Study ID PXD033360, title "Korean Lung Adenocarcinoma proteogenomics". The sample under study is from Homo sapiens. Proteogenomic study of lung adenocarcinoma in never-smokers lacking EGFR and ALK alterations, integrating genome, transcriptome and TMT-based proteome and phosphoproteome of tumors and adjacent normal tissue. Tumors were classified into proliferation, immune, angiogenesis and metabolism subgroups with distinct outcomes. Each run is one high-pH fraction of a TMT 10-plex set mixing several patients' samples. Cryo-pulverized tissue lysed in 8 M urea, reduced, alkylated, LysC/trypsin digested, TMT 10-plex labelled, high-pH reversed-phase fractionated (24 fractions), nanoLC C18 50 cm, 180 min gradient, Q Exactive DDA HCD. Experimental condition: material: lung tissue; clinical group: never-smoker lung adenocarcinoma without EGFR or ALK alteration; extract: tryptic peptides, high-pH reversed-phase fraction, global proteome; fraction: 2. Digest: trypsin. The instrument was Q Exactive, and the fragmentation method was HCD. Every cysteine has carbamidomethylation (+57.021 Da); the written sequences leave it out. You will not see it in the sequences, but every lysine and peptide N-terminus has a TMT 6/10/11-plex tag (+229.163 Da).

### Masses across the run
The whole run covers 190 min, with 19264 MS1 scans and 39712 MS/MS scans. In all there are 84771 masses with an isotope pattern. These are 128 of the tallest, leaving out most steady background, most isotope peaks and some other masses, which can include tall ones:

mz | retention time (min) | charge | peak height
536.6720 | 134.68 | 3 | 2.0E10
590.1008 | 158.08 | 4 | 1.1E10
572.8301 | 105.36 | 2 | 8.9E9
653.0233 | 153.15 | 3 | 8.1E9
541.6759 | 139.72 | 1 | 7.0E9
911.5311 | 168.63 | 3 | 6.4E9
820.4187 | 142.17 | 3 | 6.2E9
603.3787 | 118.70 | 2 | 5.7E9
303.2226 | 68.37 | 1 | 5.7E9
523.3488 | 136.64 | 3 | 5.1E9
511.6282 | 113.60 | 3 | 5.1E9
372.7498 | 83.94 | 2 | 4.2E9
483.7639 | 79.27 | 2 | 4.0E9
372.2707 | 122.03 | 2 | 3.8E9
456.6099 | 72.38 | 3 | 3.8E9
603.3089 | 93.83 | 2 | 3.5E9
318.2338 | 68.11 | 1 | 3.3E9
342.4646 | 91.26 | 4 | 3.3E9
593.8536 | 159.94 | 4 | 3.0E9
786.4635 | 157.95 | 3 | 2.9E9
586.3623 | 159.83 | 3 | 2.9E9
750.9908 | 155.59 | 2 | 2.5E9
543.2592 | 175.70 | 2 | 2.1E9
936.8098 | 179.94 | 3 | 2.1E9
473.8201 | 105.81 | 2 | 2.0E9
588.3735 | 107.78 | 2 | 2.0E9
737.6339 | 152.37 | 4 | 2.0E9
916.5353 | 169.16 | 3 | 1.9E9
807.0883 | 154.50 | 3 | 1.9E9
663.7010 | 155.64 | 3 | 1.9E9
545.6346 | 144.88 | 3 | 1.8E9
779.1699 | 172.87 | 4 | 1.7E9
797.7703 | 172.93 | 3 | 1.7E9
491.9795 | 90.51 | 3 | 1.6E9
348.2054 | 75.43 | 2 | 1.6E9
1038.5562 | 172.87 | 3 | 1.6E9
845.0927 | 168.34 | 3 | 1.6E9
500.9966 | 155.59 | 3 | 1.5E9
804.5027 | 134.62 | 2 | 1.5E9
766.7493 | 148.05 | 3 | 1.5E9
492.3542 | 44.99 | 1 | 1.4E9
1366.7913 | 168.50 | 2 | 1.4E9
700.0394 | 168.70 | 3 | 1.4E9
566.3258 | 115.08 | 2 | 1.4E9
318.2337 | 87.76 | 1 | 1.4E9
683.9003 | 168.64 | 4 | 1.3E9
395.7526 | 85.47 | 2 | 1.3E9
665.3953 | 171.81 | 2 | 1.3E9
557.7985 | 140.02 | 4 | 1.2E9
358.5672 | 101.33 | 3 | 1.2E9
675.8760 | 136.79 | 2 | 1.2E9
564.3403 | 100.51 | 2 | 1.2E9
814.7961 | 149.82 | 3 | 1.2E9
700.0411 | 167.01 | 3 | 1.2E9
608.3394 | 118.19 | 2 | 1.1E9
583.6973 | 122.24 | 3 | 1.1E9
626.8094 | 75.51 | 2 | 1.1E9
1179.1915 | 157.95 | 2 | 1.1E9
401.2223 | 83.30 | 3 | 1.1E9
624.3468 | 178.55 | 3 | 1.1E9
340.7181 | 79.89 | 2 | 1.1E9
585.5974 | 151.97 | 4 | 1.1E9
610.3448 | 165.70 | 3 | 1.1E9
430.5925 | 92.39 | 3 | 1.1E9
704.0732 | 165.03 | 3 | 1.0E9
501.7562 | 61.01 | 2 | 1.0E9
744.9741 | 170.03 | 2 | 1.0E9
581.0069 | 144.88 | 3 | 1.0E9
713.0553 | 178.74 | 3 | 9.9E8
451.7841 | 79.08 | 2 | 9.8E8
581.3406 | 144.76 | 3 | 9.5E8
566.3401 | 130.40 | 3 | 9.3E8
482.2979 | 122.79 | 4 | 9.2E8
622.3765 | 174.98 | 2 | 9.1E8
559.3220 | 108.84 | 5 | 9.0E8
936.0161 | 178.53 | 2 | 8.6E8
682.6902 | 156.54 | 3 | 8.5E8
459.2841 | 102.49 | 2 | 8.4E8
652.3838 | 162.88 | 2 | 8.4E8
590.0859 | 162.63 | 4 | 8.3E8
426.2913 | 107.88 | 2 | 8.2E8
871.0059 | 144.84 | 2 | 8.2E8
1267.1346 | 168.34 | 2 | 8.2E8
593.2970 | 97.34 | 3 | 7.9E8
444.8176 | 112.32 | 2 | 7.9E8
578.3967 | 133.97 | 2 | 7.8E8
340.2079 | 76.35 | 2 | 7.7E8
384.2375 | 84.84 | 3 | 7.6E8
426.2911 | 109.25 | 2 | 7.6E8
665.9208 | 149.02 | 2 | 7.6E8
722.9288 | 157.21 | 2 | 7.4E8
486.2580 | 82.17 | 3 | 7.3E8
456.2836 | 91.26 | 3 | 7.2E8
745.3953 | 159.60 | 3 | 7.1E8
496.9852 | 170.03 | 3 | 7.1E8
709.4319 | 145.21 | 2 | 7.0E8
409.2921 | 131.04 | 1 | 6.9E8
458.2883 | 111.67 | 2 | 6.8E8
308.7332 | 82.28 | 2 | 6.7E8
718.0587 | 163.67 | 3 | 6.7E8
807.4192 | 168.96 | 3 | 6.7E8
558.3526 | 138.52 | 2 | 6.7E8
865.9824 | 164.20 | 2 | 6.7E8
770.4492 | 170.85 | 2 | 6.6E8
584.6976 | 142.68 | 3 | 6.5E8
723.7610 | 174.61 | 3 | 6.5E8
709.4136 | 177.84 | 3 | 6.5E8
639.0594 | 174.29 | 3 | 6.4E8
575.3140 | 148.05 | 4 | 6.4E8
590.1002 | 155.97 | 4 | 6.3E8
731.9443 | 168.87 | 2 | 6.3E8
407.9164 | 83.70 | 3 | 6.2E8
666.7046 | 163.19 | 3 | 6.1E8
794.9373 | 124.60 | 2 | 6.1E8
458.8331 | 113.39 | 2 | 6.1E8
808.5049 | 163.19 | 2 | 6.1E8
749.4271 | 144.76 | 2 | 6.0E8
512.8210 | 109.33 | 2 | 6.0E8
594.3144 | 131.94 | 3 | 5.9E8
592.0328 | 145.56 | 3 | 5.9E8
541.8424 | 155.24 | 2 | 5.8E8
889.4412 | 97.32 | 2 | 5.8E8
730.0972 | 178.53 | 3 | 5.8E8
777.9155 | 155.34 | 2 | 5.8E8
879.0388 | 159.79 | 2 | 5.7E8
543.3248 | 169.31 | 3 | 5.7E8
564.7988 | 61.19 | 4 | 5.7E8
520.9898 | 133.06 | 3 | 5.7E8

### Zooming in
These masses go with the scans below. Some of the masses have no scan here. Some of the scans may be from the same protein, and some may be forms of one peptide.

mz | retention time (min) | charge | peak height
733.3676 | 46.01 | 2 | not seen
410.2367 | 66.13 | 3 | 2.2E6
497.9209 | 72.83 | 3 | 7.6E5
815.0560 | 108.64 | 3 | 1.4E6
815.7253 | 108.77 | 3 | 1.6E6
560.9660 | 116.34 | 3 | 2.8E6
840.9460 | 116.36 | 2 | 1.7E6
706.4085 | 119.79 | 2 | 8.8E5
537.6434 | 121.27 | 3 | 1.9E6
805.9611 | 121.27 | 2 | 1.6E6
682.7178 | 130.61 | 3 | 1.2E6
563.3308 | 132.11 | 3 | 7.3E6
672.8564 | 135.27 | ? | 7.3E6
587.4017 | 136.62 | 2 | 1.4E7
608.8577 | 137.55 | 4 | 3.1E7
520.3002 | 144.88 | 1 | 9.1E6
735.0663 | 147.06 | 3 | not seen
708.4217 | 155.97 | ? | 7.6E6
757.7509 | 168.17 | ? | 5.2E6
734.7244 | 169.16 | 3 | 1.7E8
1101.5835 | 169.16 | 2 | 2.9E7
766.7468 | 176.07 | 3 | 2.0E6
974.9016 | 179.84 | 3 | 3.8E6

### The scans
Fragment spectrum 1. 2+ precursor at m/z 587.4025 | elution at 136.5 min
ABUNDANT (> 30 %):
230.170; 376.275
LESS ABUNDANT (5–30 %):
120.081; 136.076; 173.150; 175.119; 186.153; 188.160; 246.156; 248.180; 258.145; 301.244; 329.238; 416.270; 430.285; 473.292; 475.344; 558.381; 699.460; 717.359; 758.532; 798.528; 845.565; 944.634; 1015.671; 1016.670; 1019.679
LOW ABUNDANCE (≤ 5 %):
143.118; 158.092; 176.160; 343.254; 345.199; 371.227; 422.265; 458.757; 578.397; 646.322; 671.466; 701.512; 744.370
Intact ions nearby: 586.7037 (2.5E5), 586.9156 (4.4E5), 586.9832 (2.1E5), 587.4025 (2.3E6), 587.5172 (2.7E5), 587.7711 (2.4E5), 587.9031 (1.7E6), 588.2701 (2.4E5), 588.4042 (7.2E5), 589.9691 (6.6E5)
Peak assignments: 376.275 y1 | 475.344 y2 | 701.512 y4 | 758.532 y5 | 845.565 y6 | 329.238 b1 | 416.270 b2 | 473.292 b3 | 699.460 b5 | 798.528 b6 | 301.244 a1 | 671.466 a5 | 578.397 prec-H2O++ | 258.145 internal-SGI | 371.227 internal-SGIL | 230.170 intact tag
Top hit: VSGILVK (0.95)

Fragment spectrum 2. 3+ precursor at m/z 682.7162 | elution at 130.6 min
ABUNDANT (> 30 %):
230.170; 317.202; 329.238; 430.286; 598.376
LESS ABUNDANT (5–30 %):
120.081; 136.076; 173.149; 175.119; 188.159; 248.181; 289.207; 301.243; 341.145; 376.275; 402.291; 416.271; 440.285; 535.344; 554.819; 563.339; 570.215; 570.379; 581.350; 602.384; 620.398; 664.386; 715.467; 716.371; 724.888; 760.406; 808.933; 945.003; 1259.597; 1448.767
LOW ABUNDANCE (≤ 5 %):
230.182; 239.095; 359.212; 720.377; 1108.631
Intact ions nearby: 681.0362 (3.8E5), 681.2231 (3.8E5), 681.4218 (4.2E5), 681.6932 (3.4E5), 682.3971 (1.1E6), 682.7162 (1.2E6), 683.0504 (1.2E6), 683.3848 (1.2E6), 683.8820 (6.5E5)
Peak assignments: 376.275 y1 | 440.285 y5++ | 1108.631 y7 | 554.819 y7++ | 1448.767 y10 | 724.888 y10++ | 760.406 y11++ | 808.933 y12++ | 317.202 b1 | 430.286 b2 | 598.376 b4 | 602.384 y3-NH3 | 715.467 y4-NH3 | 716.371 y10-NH3++ | 289.207 a1 | 402.291 a2 | 570.379 a4 | 341.145 internal-PQD | 570.215 internal-PQDND | 120.081 immonium F | 230.170 intact tag
Top hit: SLPAPQDNDFLSRK (0.99)

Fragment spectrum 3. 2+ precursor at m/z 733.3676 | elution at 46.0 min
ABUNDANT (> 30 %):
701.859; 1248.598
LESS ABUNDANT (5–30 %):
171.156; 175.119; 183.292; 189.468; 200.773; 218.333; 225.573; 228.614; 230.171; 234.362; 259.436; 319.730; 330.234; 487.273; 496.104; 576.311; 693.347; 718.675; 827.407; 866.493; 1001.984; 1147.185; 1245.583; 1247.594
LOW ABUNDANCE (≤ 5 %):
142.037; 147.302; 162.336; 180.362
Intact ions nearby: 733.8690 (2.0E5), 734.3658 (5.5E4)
Peak assignments: no ion series assigned
Top hit: not identified

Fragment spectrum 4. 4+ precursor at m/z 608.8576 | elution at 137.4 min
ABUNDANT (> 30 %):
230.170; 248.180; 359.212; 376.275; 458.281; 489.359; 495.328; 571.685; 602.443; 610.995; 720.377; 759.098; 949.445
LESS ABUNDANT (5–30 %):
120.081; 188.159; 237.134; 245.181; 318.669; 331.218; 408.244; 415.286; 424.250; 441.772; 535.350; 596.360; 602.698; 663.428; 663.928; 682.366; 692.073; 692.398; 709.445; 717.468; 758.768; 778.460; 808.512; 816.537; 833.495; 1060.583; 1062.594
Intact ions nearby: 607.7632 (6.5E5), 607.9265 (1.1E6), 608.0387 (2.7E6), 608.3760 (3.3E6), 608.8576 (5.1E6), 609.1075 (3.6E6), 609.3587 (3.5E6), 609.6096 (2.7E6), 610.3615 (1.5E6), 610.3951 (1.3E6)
Peak assignments: 376.275 y1 | 489.359 y2 | 245.181 y2++ | 602.443 y3 | 717.468 y4 | 816.537 y5 | 535.350 y7++ | 495.328 y9+++ | 571.685 y11+++ | 692.073 y14+++ | 359.212 b1 | 458.281 b2 | 720.377 b4 | 949.445 b6 | 682.366 b8++ | 610.995 b12+++ | 331.218 a1 | 415.286 internal-GK | 120.081 immonium F | 230.170 intact tag
Top hit: EVFDNDGKPRVDILK (0.99)

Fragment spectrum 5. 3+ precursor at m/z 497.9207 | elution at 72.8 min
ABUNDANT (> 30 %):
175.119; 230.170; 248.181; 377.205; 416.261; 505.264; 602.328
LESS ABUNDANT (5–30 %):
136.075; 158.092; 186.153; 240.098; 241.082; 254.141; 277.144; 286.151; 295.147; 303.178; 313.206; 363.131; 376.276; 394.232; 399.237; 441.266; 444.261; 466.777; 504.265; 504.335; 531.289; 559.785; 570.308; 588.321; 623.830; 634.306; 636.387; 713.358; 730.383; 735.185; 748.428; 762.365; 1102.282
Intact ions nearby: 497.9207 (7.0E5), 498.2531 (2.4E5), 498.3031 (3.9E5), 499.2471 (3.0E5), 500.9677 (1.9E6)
Peak assignments: 175.119 y1 | 303.178 y2 | 416.261 y3 | 531.289 y4 | 602.328 y5 | 730.383 y6 | 377.205 b1 | 505.264 b2 | 634.306 b3 | 762.365 b4 | 158.092 y1-NH3 | 286.151 y2-NH3 | 399.237 y3-NH3 | 713.358 y6-NH3 | 441.266 b2-CH4SO | 570.308 b3-CH4SO | 230.170 intact tag
Top hit: M[+15.9949]QEQQADLQR (0.99)

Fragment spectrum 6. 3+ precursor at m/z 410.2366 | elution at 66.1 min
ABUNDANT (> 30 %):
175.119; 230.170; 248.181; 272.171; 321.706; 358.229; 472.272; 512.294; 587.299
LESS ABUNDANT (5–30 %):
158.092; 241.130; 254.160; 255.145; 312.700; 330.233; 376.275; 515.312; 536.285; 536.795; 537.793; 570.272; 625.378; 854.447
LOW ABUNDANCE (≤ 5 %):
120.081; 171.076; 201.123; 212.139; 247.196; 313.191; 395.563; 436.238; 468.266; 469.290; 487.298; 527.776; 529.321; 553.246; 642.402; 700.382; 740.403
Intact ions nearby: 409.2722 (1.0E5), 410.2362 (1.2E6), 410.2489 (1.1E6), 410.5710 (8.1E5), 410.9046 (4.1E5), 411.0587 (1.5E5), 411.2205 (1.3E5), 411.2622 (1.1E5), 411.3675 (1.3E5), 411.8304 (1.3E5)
Peak assignments: 175.119 y1 | 272.171 y2 | 529.321 y4 | 642.402 y5 | 321.706 y5++ | 436.238 y7++ | 358.229 b1 | 472.272 b2 | 587.299 b3 | 700.382 b4 | 158.092 y1-NH3 | 254.160 y2-H2O | 255.145 y2-NH3 | 512.294 y4-NH3 | 625.378 y5-NH3 | 312.700 y5-H2O++ | 313.191 y5-NH3++ | 740.403 y6-NH3 | 854.447 y7-NH3 | 570.272 b3-NH3 | 330.233 a1 | 230.170 intact tag
Top hit: QNDLTRPR (0.99)

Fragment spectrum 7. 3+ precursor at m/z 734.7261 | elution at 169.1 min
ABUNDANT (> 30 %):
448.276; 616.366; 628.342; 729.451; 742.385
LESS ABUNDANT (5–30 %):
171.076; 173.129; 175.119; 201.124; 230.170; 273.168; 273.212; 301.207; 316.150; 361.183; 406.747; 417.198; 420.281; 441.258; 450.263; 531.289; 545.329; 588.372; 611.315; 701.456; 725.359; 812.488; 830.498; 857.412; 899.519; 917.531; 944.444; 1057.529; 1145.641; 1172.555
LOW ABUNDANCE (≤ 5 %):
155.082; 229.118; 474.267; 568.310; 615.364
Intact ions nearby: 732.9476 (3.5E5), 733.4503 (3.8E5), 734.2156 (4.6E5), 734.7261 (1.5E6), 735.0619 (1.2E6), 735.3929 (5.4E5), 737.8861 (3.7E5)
Peak assignments: 175.119 y1 | 361.183 y3 | 474.267 y4 | 531.289 y5 | 628.342 y6 | 742.385 y7 | 857.412 y8 | 944.444 y9 | 1057.529 y10 | 1172.555 y11 | 301.207 b1 | 448.276 b2 | 545.329 b3 | 616.366 b4 | 729.451 b5 | 830.498 b6 | 917.531 b7 | 1145.641 b9 | 611.315 y6-NH3 | 725.359 y7-NH3 | 812.488 b6-H2O | 899.519 b7-H2O | 273.212 a1 | 420.281 a2 | 588.372 a4 | 701.456 a5 | 155.082 internal-PG | 173.129 internal-SL-CO | 201.124 internal-SL | 229.118 internal-LD | 316.150 internal-SLD | 417.198 internal-TSLD | 230.170 intact tag
Top hit: AFPALTSLDLSDNPGLGER (0.99)

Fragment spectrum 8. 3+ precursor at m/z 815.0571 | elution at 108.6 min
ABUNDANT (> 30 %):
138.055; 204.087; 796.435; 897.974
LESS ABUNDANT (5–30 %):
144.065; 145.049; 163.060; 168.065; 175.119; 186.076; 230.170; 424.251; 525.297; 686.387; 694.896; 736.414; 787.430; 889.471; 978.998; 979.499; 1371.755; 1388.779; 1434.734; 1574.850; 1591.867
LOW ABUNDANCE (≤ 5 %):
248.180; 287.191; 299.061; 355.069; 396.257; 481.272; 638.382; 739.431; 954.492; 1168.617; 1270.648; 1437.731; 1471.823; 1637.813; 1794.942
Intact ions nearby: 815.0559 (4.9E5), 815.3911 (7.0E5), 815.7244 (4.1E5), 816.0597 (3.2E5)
Peak assignments: 175.119 y1 | 287.191 b1 | 424.251 b2 | 525.297 b3 | 638.382 b4 | 739.431 b5 | 396.257 a2 | 138.055 oxonium HexNAc fragment | 144.065 oxonium HexNAc fragment | 168.065 oxonium HexNAc-2H2O | 186.076 oxonium HexNAc-H2O | 204.087 oxonium HexNAc | 694.896 Y0++ | 796.435 Y1++ | 897.974 Y2++ | 978.998 Y3++ | 1388.779 Y0 | 1591.867 Y1 | 1794.942 Y2 | 230.170 intact tag | 979.499 Y3++ isotope
Top hit: GHTLTLN[+1054.3700]FTR (0.90)

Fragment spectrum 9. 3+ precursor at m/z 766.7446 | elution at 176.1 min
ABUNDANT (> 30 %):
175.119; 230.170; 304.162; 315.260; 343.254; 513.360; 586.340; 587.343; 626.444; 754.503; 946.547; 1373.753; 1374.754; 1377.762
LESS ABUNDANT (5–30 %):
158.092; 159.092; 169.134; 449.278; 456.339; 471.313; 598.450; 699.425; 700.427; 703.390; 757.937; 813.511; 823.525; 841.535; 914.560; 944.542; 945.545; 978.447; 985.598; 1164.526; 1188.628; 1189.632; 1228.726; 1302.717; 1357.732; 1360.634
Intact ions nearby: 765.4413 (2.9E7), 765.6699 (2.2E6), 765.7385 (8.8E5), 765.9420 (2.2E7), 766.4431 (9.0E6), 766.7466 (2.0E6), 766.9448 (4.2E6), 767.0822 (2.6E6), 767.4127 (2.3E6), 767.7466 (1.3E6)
Peak assignments: 175.119 y1 | 703.390 y5 | 978.447 y7 | 1164.526 y8 | 343.254 b1 | 456.339 b2 | 513.360 b3 | 626.444 b4 | 754.503 b5 | 841.535 b6 | 158.092 y1-NH3 | 823.525 b6-H2O | 315.260 a1 | 598.450 a4 | 159.092 immonium W | 230.170 intact tag
Top hit: ILGLQSPPVWCDWQTLR (0.99)

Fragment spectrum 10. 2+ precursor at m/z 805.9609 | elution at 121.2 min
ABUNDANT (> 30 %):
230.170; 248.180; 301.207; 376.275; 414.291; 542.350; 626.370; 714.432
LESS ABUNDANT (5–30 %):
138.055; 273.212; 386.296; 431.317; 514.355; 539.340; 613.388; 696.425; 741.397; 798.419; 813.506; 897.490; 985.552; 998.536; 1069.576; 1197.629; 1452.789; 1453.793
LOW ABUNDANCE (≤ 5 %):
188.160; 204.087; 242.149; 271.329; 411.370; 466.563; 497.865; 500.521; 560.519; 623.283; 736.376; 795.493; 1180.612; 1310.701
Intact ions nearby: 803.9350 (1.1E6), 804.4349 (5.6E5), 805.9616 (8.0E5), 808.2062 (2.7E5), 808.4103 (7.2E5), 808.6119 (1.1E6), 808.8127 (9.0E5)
Peak assignments: 376.275 y1 | 539.340 y2 | 626.370 y3 | 741.397 y4 | 798.419 y5 | 897.490 y6 | 998.536 y7 | 1069.576 y8 | 1197.629 y9 | 301.207 b1 | 414.291 b2 | 542.350 b3 | 613.388 b4 | 714.432 b5 | 813.506 b6 | 985.552 b8 | 1180.612 y9-NH3 | 696.425 b5-H2O | 795.493 b6-H2O | 273.212 a1 | 386.296 a2 | 514.355 a3 | 242.149 internal-LQ | 230.170 intact tag
Top hit: ALQATVGN[+0.9840]SYK (0.99)

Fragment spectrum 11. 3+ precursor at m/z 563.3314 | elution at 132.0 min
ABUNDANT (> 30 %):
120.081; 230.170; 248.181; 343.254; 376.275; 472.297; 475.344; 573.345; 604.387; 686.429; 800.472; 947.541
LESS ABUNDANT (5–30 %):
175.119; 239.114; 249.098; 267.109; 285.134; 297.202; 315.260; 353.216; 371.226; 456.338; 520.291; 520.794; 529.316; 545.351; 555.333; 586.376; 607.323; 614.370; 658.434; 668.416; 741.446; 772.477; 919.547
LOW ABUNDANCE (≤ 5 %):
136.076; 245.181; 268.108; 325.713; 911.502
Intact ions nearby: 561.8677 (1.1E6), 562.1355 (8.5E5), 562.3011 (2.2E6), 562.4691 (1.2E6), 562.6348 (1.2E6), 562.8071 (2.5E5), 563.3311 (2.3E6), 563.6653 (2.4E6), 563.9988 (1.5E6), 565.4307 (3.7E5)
Peak assignments: 376.275 y1 | 475.344 y2 | 604.387 y3 | 741.446 y4 | 371.226 y4++ | 343.254 b1 | 472.297 b2 | 573.345 b3 | 686.429 b4 | 800.472 b5 | 947.541 b6 | 607.323 b8++ | 586.376 y3-H2O | 555.333 b3-H2O | 668.416 b4-H2O | 315.260 a1 | 545.351 a3 | 658.434 a4 | 772.477 a5 | 919.547 a6 | 239.114 internal-HE-CO | 249.098 internal-HE-H2O | 267.109 internal-HE | 285.134 internal-FH | 120.081 immonium F | 230.170 intact tag
Top hit: IETINFHEVK (0.99)

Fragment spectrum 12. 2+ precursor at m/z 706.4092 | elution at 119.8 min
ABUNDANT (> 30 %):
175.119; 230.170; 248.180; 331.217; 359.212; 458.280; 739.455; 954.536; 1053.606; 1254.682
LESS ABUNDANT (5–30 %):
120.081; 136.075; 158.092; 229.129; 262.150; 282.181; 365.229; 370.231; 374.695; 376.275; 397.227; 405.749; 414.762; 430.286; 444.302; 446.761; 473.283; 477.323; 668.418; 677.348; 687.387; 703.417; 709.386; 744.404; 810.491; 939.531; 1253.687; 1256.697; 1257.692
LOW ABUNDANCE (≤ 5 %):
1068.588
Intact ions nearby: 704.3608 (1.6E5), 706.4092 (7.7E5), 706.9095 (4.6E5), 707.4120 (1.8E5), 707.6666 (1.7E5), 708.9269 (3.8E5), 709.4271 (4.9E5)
Peak assignments: 175.119 y1 | 473.283 y4 | 744.404 y7 | 954.536 y9 | 1053.606 y10 | 359.212 b1 | 458.280 b2 | 668.418 b4 | 739.455 b5 | 810.491 b6 | 939.531 b7 | 158.092 y1-NH3 | 229.129 y2-NH3 | 331.217 a1 | 430.286 a2 | 282.181 internal-PLA | 230.170 intact tag
Top hit: EVPLAAEQVAR (0.99)

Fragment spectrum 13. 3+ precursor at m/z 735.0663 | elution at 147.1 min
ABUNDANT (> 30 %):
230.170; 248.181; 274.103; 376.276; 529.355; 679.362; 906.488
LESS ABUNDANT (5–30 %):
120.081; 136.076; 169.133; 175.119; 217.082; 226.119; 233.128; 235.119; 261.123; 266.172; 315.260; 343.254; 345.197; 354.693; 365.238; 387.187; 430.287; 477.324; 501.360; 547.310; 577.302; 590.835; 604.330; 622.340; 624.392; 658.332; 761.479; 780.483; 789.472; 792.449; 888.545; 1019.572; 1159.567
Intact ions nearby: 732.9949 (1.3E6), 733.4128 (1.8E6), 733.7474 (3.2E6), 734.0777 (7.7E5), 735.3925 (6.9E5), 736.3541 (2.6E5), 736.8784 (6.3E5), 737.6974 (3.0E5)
Peak assignments: 175.119 y1 | 266.172 y4++ | 658.332 y11++ | 343.254 b1 | 430.287 b2 | 529.355 b3 | 789.472 b5 | 888.545 b6 | 315.260 a1 | 501.360 a3 | 761.479 a5 | 136.076 immonium Y | 230.170 intact tag
Top hit: LSVPYVPQVTDEDRLSR (0.90)

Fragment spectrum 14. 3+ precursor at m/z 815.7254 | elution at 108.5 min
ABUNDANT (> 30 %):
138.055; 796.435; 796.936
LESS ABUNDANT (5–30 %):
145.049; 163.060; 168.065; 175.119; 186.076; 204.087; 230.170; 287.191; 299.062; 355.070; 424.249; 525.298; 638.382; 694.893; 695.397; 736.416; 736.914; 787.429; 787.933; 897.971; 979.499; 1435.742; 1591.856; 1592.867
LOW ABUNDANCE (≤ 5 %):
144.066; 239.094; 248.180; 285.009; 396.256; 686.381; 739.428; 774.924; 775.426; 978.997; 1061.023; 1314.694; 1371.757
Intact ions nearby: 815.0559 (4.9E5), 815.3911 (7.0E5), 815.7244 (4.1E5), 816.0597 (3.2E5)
Peak assignments: 175.119 y1 | 287.191 b1 | 424.249 b2 | 525.298 b3 | 638.382 b4 | 739.428 b5 | 396.256 a2 | 138.055 oxonium HexNAc fragment | 144.066 oxonium HexNAc fragment | 168.065 oxonium HexNAc-2H2O | 186.076 oxonium HexNAc-H2O | 204.087 oxonium HexNAc | 694.893 Y0++ | 796.435 Y1++ | 897.971 Y2++ | 978.997 Y3++ | 1591.856 Y1 | 230.170 intact tag | 695.397 Y0++ isotope | 796.936 Y1++ isotope | 979.499 Y3++ isotope | 1592.867 Y1 isotope
Top hit: GHTLTLN[+1054.3700]FTR at M+2 (0.90)

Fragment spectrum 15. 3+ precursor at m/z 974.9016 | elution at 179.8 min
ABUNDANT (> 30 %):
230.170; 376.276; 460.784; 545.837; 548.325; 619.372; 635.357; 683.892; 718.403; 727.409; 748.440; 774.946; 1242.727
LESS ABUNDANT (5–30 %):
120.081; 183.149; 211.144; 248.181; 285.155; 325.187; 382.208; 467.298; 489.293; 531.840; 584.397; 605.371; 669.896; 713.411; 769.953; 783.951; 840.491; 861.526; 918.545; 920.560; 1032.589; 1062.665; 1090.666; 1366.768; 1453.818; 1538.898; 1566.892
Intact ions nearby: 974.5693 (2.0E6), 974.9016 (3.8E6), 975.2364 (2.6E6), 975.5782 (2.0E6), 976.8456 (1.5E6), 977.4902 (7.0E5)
Peak assignments: 376.276 y1 | 548.325 y3 | 635.357 y4 | 748.440 y5 | 861.526 y6 | 918.545 y7 | 1032.589 y8 | 1242.727 y10 | 920.560 b4 | 460.784 b4++ | 489.293 b5++ | 1090.666 b6 | 545.837 b6++ | 619.372 b7++ | 1366.768 b8 | 683.892 b8++ | 1453.818 b9 | 727.409 b9++ | 1566.892 b10 | 783.951 b10++ | 840.491 b11++ | 669.896 y11-NH3++ | 1538.898 y13-NH3 | 769.953 y13-NH3++ | 718.403 b9-H2O++ | 774.946 b10-H2O++ | 1062.665 a6 | 183.149 internal-LP-CO | 211.144 internal-LP | 285.155 internal-ING | 325.187 internal-PIN | 382.208 internal-PING | 120.081 immonium F | 230.170 intact tag
Top hit: AKFDGIFESLLPINGLLSGDK at M+1 (0.99)

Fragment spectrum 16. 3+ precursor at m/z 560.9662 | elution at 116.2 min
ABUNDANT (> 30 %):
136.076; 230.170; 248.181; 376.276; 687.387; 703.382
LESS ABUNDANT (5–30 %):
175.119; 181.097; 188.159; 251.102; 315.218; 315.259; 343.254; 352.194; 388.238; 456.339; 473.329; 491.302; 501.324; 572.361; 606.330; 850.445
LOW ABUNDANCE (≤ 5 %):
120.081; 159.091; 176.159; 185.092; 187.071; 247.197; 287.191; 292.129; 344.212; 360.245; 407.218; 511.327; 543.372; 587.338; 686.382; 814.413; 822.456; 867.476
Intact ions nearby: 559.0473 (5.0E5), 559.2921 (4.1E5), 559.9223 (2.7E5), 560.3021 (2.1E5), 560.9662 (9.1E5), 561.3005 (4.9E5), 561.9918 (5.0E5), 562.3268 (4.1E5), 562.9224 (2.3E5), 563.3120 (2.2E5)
Peak assignments: 376.276 y1 | 491.302 y2 | 606.330 y3 | 703.382 y4 | 352.194 y4++ | 287.191 b1 | 388.238 b2 | 501.324 b3 | 572.361 b4 | 687.387 b5 | 850.445 b6 | 814.413 y5-NH3 | 407.218 y5-H2O++ | 360.245 a2 | 473.329 a3 | 822.456 a6 | 187.071 internal-AD | 292.129 internal-YQ | 136.076 immonium Y | 230.170 intact tag
Top hit: GTIADYQPDDK (0.99)

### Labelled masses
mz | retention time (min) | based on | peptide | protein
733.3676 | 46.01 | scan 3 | no label | -
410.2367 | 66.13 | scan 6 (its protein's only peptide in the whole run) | QNDLTRPR | AFG1L (rests on one peptide)
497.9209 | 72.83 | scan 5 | M[+15.9949]QEQQADLQR | DCTN1
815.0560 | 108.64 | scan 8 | GHTLTLN[+1054.3700]FTR | LAMP1
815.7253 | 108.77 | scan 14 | GHTLTLN[+1054.3700]FTR at M+2 | LAMP1
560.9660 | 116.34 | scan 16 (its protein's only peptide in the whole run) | GTIADYQPDDK | PKP2 (rests on one peptide)
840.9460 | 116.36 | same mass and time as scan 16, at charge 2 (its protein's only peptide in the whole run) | GTIADYQPDDK | PKP2 (rests on one peptide)
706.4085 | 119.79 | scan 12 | EVPLAAEQVAR | ZFYVE26
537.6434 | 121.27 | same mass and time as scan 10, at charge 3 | ALQATVGN[+0.9840]SYK | LAMP1
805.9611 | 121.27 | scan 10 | ALQATVGN[+0.9840]SYK | LAMP1
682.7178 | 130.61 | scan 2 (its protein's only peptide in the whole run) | SLPAPQDNDFLSRK | RIPK2 (rests on one peptide)
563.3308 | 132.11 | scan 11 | IETINFHEVK | CPSF3
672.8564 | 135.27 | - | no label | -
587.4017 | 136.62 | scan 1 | VSGILVK | CPSF3
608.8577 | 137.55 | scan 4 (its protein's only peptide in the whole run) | EVFDNDGKPRVDILK | PPP3CA (rests on one peptide)
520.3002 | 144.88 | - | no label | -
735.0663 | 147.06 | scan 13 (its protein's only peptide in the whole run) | LSVPYVPQVTDEDRLSR | EFR3A (rests on one peptide)
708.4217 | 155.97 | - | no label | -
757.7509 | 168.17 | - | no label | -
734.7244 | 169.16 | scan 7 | AFPALTSLDLSDNPGLGER | CD14
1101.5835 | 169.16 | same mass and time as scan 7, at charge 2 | AFPALTSLDLSDNPGLGER | CD14
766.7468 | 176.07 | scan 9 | ILGLQSPPVWCDWQTLR | ZFYVE26
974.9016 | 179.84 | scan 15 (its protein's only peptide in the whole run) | AKFDGIFESLLPINGLLSGDK at M+1 | EPS15L1 (rests on one peptide)

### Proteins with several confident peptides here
- Scans 1 and 11: 2 peptides of Cleavage and polyadenylation specificity factor subunit 3 (CPSF3, Q9UKF6). These scans cover residues 135-144 and 481-487 of its 684 residues.
- Scans 8, 10 and 14: 2 peptides of Lysosome-associated membrane glycoprotein 1 (LAMP1, P11279). These scans cover residues 97-106 and 327-337 of its 417 residues.
- Scans 9 and 12: 2 peptides of Zinc finger FYVE domain-containing protein 26 (ZFYVE26, Q68DK2). These scans cover residues 1344-1354 and 1524-1540 of its 2539 residues.